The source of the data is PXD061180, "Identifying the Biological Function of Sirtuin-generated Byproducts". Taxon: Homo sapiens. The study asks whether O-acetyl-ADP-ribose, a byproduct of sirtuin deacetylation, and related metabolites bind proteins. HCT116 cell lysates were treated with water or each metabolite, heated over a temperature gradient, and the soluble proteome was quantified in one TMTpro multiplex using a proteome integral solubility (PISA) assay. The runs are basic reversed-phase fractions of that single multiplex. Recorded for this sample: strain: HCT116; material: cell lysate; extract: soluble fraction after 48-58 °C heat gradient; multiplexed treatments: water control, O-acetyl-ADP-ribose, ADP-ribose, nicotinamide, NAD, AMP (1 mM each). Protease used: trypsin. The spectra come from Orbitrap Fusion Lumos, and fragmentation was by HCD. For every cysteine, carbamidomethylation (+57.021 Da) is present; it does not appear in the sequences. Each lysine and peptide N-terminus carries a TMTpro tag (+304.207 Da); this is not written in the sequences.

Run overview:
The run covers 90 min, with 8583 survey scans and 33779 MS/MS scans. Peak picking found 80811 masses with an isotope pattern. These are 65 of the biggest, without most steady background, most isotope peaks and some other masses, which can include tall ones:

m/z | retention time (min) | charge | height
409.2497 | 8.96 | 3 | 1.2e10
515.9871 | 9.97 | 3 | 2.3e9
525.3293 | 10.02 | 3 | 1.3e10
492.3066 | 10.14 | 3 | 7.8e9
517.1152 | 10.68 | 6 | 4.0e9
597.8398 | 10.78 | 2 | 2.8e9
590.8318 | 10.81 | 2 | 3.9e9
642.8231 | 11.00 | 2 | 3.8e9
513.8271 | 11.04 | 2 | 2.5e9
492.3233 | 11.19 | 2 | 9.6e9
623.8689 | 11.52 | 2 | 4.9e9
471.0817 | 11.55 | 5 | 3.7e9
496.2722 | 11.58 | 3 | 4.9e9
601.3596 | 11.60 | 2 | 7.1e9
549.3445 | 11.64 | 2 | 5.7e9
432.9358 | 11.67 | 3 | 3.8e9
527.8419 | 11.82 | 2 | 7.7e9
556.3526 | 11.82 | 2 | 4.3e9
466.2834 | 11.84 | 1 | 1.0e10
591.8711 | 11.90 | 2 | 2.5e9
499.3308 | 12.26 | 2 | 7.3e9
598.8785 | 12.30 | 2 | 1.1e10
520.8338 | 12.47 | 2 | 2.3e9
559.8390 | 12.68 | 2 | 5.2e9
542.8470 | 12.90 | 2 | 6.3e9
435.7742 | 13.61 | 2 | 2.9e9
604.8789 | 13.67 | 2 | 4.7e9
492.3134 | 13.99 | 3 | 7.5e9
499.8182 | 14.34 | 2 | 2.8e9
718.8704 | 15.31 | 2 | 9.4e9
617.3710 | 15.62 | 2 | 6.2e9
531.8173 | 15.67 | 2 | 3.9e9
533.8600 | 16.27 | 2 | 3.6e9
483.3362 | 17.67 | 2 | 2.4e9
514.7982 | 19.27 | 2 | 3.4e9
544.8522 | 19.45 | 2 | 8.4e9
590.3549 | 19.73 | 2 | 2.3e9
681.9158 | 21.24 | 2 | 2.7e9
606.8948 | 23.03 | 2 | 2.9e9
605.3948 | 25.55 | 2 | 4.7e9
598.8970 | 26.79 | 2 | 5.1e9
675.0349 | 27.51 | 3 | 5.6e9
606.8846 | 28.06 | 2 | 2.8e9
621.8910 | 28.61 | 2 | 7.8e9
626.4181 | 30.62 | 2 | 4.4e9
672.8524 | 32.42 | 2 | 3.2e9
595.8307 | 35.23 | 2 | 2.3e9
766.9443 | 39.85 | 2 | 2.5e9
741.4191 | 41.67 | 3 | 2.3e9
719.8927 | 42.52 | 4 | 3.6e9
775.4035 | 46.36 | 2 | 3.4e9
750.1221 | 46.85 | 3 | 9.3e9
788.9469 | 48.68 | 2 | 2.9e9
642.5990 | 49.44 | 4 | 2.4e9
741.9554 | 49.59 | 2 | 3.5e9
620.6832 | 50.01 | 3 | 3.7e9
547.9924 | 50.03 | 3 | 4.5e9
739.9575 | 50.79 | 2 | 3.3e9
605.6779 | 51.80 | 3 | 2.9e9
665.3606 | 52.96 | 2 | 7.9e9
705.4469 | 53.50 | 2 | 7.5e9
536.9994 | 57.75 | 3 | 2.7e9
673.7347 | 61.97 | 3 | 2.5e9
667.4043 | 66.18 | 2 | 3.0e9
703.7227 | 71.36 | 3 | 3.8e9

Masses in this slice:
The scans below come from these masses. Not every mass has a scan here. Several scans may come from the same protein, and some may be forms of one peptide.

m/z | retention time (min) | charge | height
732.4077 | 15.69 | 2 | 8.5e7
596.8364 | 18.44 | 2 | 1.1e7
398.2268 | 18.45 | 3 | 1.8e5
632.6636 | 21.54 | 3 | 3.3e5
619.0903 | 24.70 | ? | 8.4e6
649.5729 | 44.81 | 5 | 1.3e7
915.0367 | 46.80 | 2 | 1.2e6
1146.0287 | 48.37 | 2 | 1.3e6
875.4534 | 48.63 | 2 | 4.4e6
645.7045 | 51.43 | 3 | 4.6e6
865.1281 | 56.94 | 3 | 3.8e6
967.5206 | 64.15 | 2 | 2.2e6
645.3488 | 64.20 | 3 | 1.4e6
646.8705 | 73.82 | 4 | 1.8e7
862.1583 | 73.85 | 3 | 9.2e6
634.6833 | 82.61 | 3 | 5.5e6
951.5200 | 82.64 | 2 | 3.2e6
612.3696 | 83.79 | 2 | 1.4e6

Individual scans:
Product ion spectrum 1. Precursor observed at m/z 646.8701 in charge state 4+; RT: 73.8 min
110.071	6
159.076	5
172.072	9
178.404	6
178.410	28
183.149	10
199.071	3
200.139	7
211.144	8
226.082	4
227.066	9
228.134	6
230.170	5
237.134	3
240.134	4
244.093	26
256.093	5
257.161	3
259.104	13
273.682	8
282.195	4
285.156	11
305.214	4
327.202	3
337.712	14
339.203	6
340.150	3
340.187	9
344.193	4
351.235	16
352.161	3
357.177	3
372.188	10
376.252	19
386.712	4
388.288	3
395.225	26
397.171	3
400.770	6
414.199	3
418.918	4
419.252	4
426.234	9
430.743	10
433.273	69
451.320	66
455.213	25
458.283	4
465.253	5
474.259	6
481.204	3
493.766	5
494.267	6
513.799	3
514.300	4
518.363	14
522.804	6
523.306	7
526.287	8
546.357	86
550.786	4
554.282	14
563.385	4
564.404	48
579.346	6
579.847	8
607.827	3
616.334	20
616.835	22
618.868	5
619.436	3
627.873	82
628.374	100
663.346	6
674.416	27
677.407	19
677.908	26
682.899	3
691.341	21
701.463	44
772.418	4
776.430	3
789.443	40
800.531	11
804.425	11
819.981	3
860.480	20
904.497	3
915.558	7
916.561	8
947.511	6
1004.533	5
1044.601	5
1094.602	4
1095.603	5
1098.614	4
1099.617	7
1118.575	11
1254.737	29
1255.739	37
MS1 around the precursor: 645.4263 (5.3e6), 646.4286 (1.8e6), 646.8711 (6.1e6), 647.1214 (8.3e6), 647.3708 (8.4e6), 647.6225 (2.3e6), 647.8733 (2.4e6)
Assignments: y1 +K (451.320), y2 +I (564.404), y3 +H (701.463), y3(2+) (351.235), y4 +V (800.531), y4(2+) (400.770), y5 +D (915.558), y5(2+) (458.283), y6 +E (1044.601), y6(2+) (522.804), y7(2+) +L (579.346), y8 +P (1254.737), y8(2+) (627.873), y8(3+) (418.918), y9(2+) +V (677.407), b1 +A (376.252), b2 +G (433.273), b3 +L (546.357), b4 +Q (674.416), b5 +D (789.443), b6 +A (860.480), b7 +S (947.511), b8 +G (1004.533), b9 +N (1118.575), y6-H2O(2+) (513.799), y8-H2O(2+) (618.868), b5-NH3 (772.418), a3 (518.363), int. AS (159.076), int. GN (172.072), int. PL-CO (183.149), int. NL-CO (200.139), int. PL (211.144), int. NL (228.134), int. VH (237.134), int. QD (244.093), int. SGN (259.104), int. GNL (285.156), int. NLV (327.202), int. PLE (340.187), int. DVH (352.161), int. LQD (357.177), int. SGNL (372.188), int. GLQD (414.199), int. PLED (455.213), int. EDVH (481.204), int. PLEDV (554.282), int. PLEDVH (691.341), Imm-H (110.071), intact tag (305.214), y8(3+)+i (419.252), y6-H2O(2+)+i (514.300), y6(2+)+i (523.306), y7(2+)+i (579.847), y8(2+)+i (628.374), y9(2+)+i (677.908), y5+i (916.561), y8+i (1255.739)
Peptide call: AGLQDASGNLVPLEDVHIK
P(correct): 99%
Source protein: Protein mono-ADP-ribosyltransferase PARP4 (PARP4, Q9UKK3)

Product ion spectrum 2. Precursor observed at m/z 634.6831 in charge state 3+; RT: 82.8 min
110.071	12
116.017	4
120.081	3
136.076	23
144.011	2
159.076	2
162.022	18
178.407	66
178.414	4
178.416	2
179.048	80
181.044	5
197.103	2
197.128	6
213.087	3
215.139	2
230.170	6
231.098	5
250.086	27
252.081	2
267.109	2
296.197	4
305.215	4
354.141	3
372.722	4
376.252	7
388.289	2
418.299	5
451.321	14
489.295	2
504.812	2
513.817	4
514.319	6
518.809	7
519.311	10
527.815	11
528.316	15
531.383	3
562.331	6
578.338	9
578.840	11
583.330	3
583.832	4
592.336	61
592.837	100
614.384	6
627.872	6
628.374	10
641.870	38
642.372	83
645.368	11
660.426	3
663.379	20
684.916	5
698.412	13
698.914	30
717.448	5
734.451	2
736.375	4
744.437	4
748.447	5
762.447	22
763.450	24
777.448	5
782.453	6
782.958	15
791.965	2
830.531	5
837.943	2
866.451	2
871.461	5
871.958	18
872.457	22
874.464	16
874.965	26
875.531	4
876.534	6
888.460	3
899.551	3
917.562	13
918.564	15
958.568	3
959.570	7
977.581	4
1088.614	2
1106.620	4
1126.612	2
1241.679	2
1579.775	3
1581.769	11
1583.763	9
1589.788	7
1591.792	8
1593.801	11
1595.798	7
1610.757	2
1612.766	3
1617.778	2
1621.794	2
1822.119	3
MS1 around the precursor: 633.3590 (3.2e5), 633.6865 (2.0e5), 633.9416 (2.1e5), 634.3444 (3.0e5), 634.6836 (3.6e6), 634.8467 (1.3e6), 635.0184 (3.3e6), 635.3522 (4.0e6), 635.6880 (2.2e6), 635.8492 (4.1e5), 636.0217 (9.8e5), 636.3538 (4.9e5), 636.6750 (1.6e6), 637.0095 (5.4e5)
Assignments: y1 +C (179.048), y2 +A (250.086), b1 +L (418.299), b2 +I (531.383), b3 +E (660.426), b4 +G (717.448), b5 +L (830.531), b6 +S (917.562), b7(2+) +H (527.815), b8(2+) +E (592.336), b9(2+) +V (641.870), b10(2+) +I (698.412), b6-H2O (899.551), b7-H2O(2+) (518.809), b8-H2O(2+) (583.330), b12-H2O(2+) (782.453), int. SHE (354.141), Imm-H (110.071), intact tag (305.215), b7(2+)+i (528.316), b6+i (918.564)
Peptide call: LIEGLSHEVIVSAAC
P(correct): 99%
Source protein: Protein RCC2 (RCC2, Q9P258)

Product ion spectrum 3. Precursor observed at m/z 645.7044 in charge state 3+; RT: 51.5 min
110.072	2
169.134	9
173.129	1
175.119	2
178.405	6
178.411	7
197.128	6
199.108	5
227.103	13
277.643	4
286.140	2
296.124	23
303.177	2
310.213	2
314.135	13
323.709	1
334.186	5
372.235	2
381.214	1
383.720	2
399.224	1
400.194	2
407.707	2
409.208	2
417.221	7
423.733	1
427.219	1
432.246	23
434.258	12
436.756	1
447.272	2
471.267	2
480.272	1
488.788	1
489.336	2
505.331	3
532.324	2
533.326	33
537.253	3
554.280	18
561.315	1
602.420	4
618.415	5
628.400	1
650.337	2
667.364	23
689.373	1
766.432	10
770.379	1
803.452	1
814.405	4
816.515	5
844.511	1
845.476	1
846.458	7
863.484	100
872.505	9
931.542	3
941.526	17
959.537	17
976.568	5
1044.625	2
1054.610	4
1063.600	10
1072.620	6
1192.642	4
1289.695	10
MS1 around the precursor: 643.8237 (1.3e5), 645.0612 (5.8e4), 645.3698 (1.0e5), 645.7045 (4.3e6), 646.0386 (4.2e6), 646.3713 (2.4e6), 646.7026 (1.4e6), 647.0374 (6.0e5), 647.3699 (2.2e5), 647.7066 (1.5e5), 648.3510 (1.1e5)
Assignments: y1 +R (175.119), y2 +Q (303.177), y3 +N (417.221), y4 +H (554.280), y4(2+) (277.643), y5 +L (667.364), y5(2+) (334.186), y6 +V (766.432), y6(2+) (383.720), y7 +P (863.484), y7(2+) (432.246), y8 +L (976.568), y8(2+) (488.788), y9 +S (1063.600), y10 +E (1192.642), y11 +P (1289.695), b1 +E (434.258), b2 +V (533.326), b5 +LPE (872.505), b6 +S (959.537), b7 +L (1072.620), y3-NH3 (400.194), y4-NH3 (537.253), y5-NH3 (650.337), y7-NH3 (846.458), y7-NH3(2+) (423.733), y8-NH3(2+) (480.272), b3-H2O (628.400), b6-H2O (941.526), b7-H2O (1054.610), a2 (505.331), a3 (618.415), a5 (844.511), a6 (931.542), a7 (1044.625), int. PV-CO (169.134), int. PV (197.128), int. PE-CO (199.108), int. PE (227.103), int. PES-H2O (296.124), int. VLP (310.213), int. PES (314.135), int. LPES (427.219), int. PVLH (447.272), int. PVLHN (561.315), int. PVLHNQ (689.373), Imm-H (110.072)
Peptide call: EVLPESLPVLHNQR
P(correct): 99%
Source protein: HAUS augmin-like complex subunit 6 (HAUS6, Q7Z4H7)

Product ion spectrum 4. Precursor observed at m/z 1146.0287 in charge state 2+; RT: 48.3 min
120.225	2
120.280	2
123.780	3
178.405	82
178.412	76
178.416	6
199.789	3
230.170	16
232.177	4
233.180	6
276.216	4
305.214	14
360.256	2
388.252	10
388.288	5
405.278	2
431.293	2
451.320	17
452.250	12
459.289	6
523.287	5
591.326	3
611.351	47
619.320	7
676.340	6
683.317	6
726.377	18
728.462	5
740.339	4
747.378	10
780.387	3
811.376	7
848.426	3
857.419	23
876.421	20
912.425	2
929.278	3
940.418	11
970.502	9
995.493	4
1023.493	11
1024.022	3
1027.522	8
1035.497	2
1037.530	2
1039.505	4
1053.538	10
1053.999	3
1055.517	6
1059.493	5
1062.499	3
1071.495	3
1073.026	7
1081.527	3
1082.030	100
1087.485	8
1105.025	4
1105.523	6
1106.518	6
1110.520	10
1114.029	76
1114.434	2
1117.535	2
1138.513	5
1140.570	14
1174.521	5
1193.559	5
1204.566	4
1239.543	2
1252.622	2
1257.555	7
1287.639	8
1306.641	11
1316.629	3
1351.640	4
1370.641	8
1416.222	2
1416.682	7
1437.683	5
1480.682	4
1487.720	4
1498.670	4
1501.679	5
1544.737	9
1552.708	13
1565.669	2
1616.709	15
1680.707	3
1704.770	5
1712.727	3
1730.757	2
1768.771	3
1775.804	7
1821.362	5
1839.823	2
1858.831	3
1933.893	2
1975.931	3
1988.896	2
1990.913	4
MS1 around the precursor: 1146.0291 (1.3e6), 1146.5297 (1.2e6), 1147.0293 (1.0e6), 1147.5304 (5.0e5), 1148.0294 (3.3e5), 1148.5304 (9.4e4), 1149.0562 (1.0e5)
Assignments: y1 +K (451.320), y2 +C (611.351), y3 +D (726.377), y4 +M (857.419), y5 +I (970.502), y6 +M[+15.9949] (1117.535), y7 +S (1204.566), y8 +F (1351.640), y9 +E (1480.682), y12 +CGA (1768.771), y13 +A (1839.823), b1 +M[+15.9949] (452.250), b2 +A (523.287), b3 +C (683.317), b4 +G (740.339), b5 +A (811.376), b6 +E (940.418), b7 +F (1087.485), b8 +S (1174.521), b11 +M[+15.9949]IM (1565.669), b12 +D (1680.707), y6-CH4SO (1053.538), y7-CH4SO (1140.570), y8-CH4SO (1287.639), y9-CH4SO (1416.682), y10-CH4SO (1487.720), y11-CH4SO (1544.737), y12-CH4SO (1704.770), y13-CH4SO (1775.804), b2-CH4SO (459.289), b3-CH4SO (619.320), b4-CH4SO (676.340), b5-CH4SO (747.378), b6-CH4SO (876.421), b7-CH4SO (1023.493), b8-CH4SO (1110.520), b9-CH4SO (1257.555), b10-CH4SO (1370.641), b11-CH4SO (1501.679), b12-CH4SO (1616.709), a6 (912.425), a7 (1059.493), prec-CH4SO(2+) (1114.029), intact tag (305.214)
Peptide call: M[+15.9949]ACGAEFSM[+15.9949]IMDCK
P(correct): 99%
Source protein: Protein RCC2 (RCC2, Q9P258)

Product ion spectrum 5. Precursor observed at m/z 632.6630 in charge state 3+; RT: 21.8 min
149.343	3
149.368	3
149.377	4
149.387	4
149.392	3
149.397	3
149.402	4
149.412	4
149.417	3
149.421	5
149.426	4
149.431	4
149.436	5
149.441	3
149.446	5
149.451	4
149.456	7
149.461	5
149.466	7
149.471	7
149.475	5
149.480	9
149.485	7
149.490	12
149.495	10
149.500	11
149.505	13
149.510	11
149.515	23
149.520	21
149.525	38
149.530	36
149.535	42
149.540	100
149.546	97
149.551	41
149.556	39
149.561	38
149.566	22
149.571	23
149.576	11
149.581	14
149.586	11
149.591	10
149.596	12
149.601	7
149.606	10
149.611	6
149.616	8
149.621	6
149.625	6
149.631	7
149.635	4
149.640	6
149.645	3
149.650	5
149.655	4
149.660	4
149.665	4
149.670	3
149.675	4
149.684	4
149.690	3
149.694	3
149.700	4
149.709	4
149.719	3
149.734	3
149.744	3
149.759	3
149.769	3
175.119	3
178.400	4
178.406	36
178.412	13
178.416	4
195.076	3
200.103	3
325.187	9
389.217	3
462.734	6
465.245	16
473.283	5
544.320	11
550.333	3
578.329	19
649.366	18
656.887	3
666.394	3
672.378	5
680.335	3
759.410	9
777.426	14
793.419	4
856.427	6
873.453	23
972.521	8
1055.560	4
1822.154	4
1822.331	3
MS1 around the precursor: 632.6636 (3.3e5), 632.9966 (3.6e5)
Assignments: y1 +R (175.119), y4 +ANI (473.283), y5 +A (544.320), y6 +Q (672.378), y7 +S (759.410), y8 +N (873.453), y9 +V (972.521), b1 +C (465.245), b2 +I (578.329), b3 +A (649.366), b4 +Q (777.426), y8-NH3 (856.427), y10-CH4SO (1055.560), a2 (550.333)
Peptide call: CIAQM[+15.9949]VNSQAANIR
P(correct): 90%
Source protein: Brefeldin A-inhibited guanine nucleotide-exchange protein 1 (ARFGEF1, Q9Y6D6) (or a close relative)

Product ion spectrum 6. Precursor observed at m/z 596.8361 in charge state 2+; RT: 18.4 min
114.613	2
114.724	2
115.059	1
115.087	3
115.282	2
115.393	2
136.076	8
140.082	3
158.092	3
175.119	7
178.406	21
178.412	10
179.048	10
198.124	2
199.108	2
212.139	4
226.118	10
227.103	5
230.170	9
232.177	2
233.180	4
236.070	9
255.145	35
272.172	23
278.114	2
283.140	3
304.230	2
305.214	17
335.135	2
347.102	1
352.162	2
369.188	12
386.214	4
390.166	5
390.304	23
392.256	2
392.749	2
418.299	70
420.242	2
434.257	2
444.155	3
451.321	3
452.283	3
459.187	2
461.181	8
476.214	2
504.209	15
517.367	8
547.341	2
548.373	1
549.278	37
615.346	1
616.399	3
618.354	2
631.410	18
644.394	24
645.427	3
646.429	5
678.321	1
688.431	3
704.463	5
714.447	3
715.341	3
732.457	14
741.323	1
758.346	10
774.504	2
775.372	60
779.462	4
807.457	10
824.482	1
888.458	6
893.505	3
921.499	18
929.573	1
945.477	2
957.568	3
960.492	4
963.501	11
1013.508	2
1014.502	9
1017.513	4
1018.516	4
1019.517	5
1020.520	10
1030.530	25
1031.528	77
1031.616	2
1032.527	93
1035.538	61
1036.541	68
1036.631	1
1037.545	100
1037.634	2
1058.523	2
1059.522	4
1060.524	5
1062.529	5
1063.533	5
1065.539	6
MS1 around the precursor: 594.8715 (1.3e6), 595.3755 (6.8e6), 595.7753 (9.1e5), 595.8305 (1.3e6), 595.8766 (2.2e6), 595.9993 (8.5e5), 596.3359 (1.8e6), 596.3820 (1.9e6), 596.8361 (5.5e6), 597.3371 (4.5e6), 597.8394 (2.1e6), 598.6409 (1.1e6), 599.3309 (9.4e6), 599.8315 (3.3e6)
Assignments: y1 +R (175.119), y2 +P (272.172), y3 +N (386.214), y4 +Y (549.278), y5 +E (678.321), y6 +P (775.372), b1 +L (418.299), b3 +PE (644.394), b4 +Y (807.457), b5 +N (921.499), y1-NH3 (158.092), y2-NH3 (255.145), y3-NH3 (369.188), y6-NH3 (758.346), a1 (390.304), a3 (616.399), a4 (779.462), a5 (893.505), int. PEY (390.166), int. PEYN (504.209), Imm-Y (136.076), intact tag (305.214)
Peptide call: LPEYNPR
P(correct): 99%
Source protein: Protein RCC2 (RCC2, Q9P258)

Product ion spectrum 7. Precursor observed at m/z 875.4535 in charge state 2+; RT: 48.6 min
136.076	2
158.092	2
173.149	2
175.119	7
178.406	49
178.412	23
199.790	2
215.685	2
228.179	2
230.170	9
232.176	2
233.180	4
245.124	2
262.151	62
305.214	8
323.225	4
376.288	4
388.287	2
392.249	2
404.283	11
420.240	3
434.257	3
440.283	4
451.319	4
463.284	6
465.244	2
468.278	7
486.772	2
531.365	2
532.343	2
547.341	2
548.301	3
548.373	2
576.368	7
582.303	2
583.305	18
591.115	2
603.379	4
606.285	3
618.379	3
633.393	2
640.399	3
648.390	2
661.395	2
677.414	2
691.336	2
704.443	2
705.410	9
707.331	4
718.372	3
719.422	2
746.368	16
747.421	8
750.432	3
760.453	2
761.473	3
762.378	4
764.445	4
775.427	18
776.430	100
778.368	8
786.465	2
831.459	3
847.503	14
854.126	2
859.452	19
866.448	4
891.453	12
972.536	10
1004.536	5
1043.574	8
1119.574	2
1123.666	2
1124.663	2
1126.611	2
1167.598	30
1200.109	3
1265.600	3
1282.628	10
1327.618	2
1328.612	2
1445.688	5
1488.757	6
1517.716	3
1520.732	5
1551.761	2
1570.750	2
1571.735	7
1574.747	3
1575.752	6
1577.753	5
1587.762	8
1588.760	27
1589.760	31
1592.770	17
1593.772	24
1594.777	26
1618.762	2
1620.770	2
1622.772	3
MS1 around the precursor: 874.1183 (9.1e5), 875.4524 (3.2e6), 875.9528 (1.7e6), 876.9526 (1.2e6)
Assignments: y1 +R (175.119), y2 +S (262.151), y6 (606.285), y7 +T (707.331), y8 +A (778.368), y9 +L (891.453), y10 +I (1004.536), y11 +Y (1167.598), y12 +D (1282.628), b1 +Y (468.278), b2 +D (583.305), b3 +Y (746.368), b4 +I (859.452), b5 +L (972.536), b6 +A (1043.574), b11 (1488.757), y1-NH3 (158.092), y2-NH3 (245.124), y12-NH3 (1265.600), b7-H2O (1126.611), a1 (440.283), a3 (718.372), a4 (831.459), prec-H2O(2+) (866.448), Imm-Y (136.076), intact tag (305.214)
Peptide call: YDYILATASADSR
P(correct): 99%
Source protein: DNA excision repair protein ERCC-8 (ERCC8, Q13216)

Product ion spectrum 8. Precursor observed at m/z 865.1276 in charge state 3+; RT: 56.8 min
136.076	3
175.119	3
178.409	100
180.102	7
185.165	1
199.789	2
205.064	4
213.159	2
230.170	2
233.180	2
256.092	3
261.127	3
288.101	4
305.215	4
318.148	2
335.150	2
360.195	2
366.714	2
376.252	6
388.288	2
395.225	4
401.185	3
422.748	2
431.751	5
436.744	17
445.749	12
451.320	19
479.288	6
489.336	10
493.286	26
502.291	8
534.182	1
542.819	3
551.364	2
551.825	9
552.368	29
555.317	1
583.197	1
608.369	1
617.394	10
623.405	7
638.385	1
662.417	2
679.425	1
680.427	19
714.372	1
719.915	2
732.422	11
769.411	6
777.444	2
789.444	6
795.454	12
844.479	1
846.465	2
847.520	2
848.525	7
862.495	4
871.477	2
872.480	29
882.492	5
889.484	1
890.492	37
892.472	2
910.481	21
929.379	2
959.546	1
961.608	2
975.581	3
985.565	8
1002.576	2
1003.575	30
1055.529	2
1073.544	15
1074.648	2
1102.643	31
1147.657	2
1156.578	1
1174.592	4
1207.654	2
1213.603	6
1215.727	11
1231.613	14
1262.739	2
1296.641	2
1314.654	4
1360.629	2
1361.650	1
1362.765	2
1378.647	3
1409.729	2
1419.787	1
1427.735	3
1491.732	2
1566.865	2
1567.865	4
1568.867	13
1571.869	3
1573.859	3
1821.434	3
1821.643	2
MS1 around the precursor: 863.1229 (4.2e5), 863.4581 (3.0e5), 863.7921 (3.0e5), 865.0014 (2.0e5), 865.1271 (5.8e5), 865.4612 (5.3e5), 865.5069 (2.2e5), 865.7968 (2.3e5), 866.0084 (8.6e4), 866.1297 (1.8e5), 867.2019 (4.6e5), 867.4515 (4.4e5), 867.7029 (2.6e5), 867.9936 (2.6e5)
Assignments: y1 +K (451.320), y2 +T (552.368), y3 +A (623.405), y4 +G (680.427), y5 +D (795.454), y6 +D (910.481), y7 +Y (1073.544), y8 +T (1174.592), y9 +G (1231.613), y10 +M[+15.9949] (1378.647), y11 +L (1491.732), b1 +A (376.252), b2 +I (489.336), b3 +Q (617.394), b4 +D (732.422), b5 +G (789.444), b6 +T (890.492), b7 +I (1003.575), b8 +V (1102.643), b9 +L (1215.727), b10 +M[+15.9949] (1362.765), b11 +G (1419.787), y4-H2O (662.417), y5-H2O (777.444), y6-H2O (892.472), y7-H2O (1055.529), y8-H2O (1156.578), y9-H2O (1213.603), y10-CH4SO (1314.654), y10-H2O (1360.629), y11-CH4SO (1427.735), b6-H2O (872.480), b7-H2O (985.565), a6 (862.495), a7 (975.581), a8 (1074.648), int. IV-CO (185.165), int. M[+15.9949]G (205.064), int. IV (213.159), int. LM[+15.9949] (261.127), int. LM[+15.9949]G (318.148), int. VLM[+15.9949] (360.195), Imm-Y (136.076), intact tag (305.215)
Peptide call: AIQDGTIVLM[+15.9949]GTYDDGATK
P(correct): 99%
Source protein: Protein FAM3C (FAM3C, Q92520)

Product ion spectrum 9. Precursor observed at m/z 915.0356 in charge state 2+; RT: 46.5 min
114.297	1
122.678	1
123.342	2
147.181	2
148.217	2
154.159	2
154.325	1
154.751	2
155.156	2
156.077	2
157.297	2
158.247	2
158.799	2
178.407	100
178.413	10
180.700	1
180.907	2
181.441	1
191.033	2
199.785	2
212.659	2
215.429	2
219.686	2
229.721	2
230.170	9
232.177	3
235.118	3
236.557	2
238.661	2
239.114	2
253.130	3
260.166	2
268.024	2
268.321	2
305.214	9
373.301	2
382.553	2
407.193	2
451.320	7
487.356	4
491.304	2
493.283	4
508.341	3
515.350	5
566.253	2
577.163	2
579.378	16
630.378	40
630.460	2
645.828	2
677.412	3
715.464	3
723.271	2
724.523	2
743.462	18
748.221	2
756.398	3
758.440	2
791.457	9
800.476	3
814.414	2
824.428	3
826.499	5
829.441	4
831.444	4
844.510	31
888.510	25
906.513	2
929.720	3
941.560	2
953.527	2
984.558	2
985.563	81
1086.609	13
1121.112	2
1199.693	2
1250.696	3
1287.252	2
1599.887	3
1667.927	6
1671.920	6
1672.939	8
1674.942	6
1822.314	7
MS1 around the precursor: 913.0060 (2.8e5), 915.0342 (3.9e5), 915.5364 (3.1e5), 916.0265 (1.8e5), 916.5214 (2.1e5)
Assignments: y1 +K (451.320), y2 +Q (579.378), y4 +PD (791.457), y5 +P (888.510), y6 +P (985.563), y6(2+) (493.283), y7 +T (1086.609), y8 +I (1199.693), b2 +PL (515.350), b3 +D (630.378), b4 +I (743.462), b5 +T (844.510), b6 +P (941.560), b9 +PPD (1250.696), b5-H2O (826.499), a2 (487.356), a4 (715.464), int. PPPD (407.193), intact tag (305.214)
Peptide call: PLDITPPPDQK
P(correct): 99%
Source protein: Protein mono-ADP-ribosyltransferase PARP4 (PARP4, Q9UKK3)

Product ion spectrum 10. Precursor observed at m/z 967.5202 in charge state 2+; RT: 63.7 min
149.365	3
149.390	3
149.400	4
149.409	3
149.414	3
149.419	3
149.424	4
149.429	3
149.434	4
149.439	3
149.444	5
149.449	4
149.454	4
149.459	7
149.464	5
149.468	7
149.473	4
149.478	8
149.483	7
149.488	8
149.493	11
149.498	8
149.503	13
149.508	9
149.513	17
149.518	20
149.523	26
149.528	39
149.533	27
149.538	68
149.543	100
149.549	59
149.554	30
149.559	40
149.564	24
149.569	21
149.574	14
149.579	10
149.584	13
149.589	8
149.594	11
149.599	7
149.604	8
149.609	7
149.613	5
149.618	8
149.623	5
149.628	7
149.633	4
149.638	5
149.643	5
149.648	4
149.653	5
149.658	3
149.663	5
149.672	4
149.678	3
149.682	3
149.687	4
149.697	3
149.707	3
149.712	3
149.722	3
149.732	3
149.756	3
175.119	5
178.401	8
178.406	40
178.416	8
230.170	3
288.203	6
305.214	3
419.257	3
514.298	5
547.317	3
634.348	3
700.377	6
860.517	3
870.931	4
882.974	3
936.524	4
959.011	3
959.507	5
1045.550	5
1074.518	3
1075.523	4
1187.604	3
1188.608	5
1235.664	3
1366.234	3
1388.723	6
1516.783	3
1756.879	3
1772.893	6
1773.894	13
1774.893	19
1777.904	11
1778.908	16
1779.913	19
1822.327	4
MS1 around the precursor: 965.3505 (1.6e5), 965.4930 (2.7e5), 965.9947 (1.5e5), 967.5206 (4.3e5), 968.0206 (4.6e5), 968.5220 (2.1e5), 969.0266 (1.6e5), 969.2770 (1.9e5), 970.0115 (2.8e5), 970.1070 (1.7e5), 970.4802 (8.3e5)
Assignments: y1 +R (175.119), y2 +L (288.203), y4 +PE (514.298), y5 +W (700.377), y9 (1074.518), y10 +L (1187.604), b1 +N (419.257), b2 +Q (547.317), b3 +S (634.348), b5 +LL (860.517), prec-NH3(2+) (959.011), intact tag (305.214), prec-NH3(2+)+i (959.507), y9+i (1075.523)
Peptide call: NQSLLASSEWPELR
P(correct): 90%
Source protein: Protein mono-ADP-ribosyltransferase PARP4 (PARP4, Q9UKK3)

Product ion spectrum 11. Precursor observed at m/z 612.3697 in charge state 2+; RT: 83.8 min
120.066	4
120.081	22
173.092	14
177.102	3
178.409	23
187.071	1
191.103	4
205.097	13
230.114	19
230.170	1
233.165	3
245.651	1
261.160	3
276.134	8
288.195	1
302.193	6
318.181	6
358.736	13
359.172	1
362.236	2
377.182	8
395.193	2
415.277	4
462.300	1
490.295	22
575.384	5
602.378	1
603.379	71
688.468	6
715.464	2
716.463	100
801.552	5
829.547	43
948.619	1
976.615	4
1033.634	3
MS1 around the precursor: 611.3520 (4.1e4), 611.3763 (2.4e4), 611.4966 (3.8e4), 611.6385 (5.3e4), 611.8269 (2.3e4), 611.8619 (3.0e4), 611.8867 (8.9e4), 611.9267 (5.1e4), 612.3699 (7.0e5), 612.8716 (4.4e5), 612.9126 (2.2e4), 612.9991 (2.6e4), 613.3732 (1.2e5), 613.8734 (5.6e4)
Assignments: y1 +T (120.066), y2 +A (191.103), y4 +FG (395.193), b1 +G (362.236), b2 +Q (490.295), b3 +L (603.379), b4 +L (716.463), b5 +I (829.547), b6 +F (976.615), b7 +G (1033.634), y2-H2O (173.092), y3-H2O (230.114), y4-H2O (377.182), a2 (462.300), a3 (575.384), a4 (688.468), a5 (801.552), a6 (948.619), int. FG-CO (177.102), int. FG (205.097), int. IF-CO (233.165), int. IF (261.160), int. FGA (276.134), int. IFG (318.181), Imm-F (120.081)
Peptide call: GQLLIFGAT
P(correct): 99%
Source protein: Protein RCC2 (RCC2, Q9P258)

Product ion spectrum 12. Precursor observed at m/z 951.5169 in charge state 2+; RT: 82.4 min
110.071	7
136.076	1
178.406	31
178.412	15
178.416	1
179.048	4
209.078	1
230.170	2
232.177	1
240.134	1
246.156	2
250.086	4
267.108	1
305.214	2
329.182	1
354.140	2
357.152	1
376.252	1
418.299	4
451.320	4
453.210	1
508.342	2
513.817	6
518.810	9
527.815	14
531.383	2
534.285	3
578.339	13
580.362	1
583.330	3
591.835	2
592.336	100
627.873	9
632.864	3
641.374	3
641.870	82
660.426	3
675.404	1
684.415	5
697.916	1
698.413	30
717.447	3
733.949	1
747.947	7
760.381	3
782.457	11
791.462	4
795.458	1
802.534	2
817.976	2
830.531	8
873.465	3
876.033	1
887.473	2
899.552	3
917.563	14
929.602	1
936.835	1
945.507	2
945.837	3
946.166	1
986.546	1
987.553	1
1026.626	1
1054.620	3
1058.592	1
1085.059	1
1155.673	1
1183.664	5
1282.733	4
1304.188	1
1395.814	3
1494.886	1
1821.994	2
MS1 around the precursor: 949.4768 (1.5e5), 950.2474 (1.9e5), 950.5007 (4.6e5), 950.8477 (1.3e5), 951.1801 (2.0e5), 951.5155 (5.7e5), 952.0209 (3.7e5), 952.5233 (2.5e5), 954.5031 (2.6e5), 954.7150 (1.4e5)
Same neutral mass as scan 2, at another charge and at about the same time. The peaks in common include scan 2's b5, b6, b7(2+), b8(2+), b9(2+), b10(2+), y1 and y2.
Assignments: y1 +C (179.048), y2 +A (250.086), b1 +L (418.299), b2 +I (531.383), b3 +E (660.426), b4 +G (717.447), b5 +L (830.531), b6 +S (917.563), b7 +H (1054.620), b7(2+) (527.815), b8 +E (1183.664), b8(2+) (592.336), b9 +V (1282.733), b9(2+) (641.870), b10 +I (1395.814), b10(2+) (698.413), b11 +V (1494.886), b11(2+) (747.947), b12(2+) +S (791.462), b6-H2O (899.552), b7-H2O(2+) (518.810), b8-H2O(2+) (583.330), b9-H2O(2+) (632.864), b12-H2O(2+) (782.457), b13-H2O(2+) (817.976), a5 (802.534), a7 (1026.626), a8 (1155.673), int. HE (267.108), int. VSAA (329.182), int. SHE (354.140), int. SHEV (453.210), Imm-H (110.071), intact tag (305.214)
Peptide call: LIEGLSHEVIVSAAC
P(correct): 99%
Source protein: Protein RCC2 (RCC2, Q9P258)

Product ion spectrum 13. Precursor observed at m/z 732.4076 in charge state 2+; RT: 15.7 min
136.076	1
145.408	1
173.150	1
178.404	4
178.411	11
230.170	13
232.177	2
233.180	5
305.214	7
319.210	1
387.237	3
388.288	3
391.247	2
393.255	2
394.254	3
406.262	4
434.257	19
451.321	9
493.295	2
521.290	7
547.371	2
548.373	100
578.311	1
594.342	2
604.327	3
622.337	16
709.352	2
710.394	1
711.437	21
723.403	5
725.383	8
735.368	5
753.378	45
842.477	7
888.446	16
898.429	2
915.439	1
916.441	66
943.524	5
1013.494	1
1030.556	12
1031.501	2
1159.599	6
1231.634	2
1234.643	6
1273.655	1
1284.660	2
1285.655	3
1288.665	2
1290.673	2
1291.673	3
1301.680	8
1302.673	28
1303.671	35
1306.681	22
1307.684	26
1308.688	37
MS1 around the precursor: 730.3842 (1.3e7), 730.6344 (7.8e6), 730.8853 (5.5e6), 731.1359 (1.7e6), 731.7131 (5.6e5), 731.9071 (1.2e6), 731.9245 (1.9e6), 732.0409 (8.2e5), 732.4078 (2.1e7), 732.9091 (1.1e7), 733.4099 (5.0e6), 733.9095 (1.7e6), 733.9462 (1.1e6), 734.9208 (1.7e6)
Assignments: y1 +K (451.321), y2 +P (548.373), y3 +Y (711.437), y4 +M (842.477), y5 +T (943.524), y6 +S (1030.556), b1 +E (434.257), b2 +S (521.290), b3 +T (622.337), b4 +M (753.378), b5 +Y (916.441), b6 +P (1013.494), b3-H2O (604.327), b4-H2O (735.368), b5-H2O (898.429), a1 (406.262), a2 (493.295), a3 (594.342), a4 (725.383), a5 (888.446), prec-H2O(2+) (723.403), Imm-Y (136.076), intact tag (305.214)
Peptide call: ESTMYPK
P(correct): 99%
Source protein: Protein RCC2 (RCC2, Q9P258)

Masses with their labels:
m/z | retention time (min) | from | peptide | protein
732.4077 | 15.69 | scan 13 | ESTMYPK | RCC2
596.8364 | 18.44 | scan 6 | LPEYNPR | RCC2
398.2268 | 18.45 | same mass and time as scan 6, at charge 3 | LPEYNPR | RCC2
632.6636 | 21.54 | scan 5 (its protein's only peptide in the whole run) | CIAQM[+15.9949]VNSQAANIR | ARFGEF1 (or a close relative) (rests on one peptide)
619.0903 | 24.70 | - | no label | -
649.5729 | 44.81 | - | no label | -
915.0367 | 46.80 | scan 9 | PLDITPPPDQK | PARP4
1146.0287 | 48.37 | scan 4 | M[+15.9949]ACGAEFSM[+15.9949]IMDCK | RCC2
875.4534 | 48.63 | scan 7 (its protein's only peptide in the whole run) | YDYILATASADSR | ERCC8 (rests on one peptide)
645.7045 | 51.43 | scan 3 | EVLPESLPVLHNQR | HAUS6
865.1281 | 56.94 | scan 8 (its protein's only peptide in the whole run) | AIQDGTIVLM[+15.9949]GTYDDGATK | FAM3C (rests on one peptide)
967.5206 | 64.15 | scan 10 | NQSLLASSEWPELR | PARP4
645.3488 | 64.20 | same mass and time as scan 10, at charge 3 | NQSLLASSEWPELR | PARP4
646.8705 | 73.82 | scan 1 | AGLQDASGNLVPLEDVHIK | PARP4
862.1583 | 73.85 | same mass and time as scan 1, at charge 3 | AGLQDASGNLVPLEDVHIK | PARP4
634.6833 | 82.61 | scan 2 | LIEGLSHEVIVSAAC | RCC2
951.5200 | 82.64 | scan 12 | LIEGLSHEVIVSAAC | RCC2
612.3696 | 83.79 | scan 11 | GQLLIFGAT | RCC2

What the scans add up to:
- Scans 1, 9 and 10: 3 peptides of Protein mono-ADP-ribosyltransferase PARP4 (PARP4, Q9UKK3). These scans cover residues 97-107, 611-629 and 1221-1234 of its 1724 residues.
- Scans 2, 4, 6, 11, 12 and 13: 5 peptides of Protein RCC2 (RCC2, Q9P258). These scans cover residues 104-112, 195-209, 259-272, 416-422 and 514-520 of its 522 residues.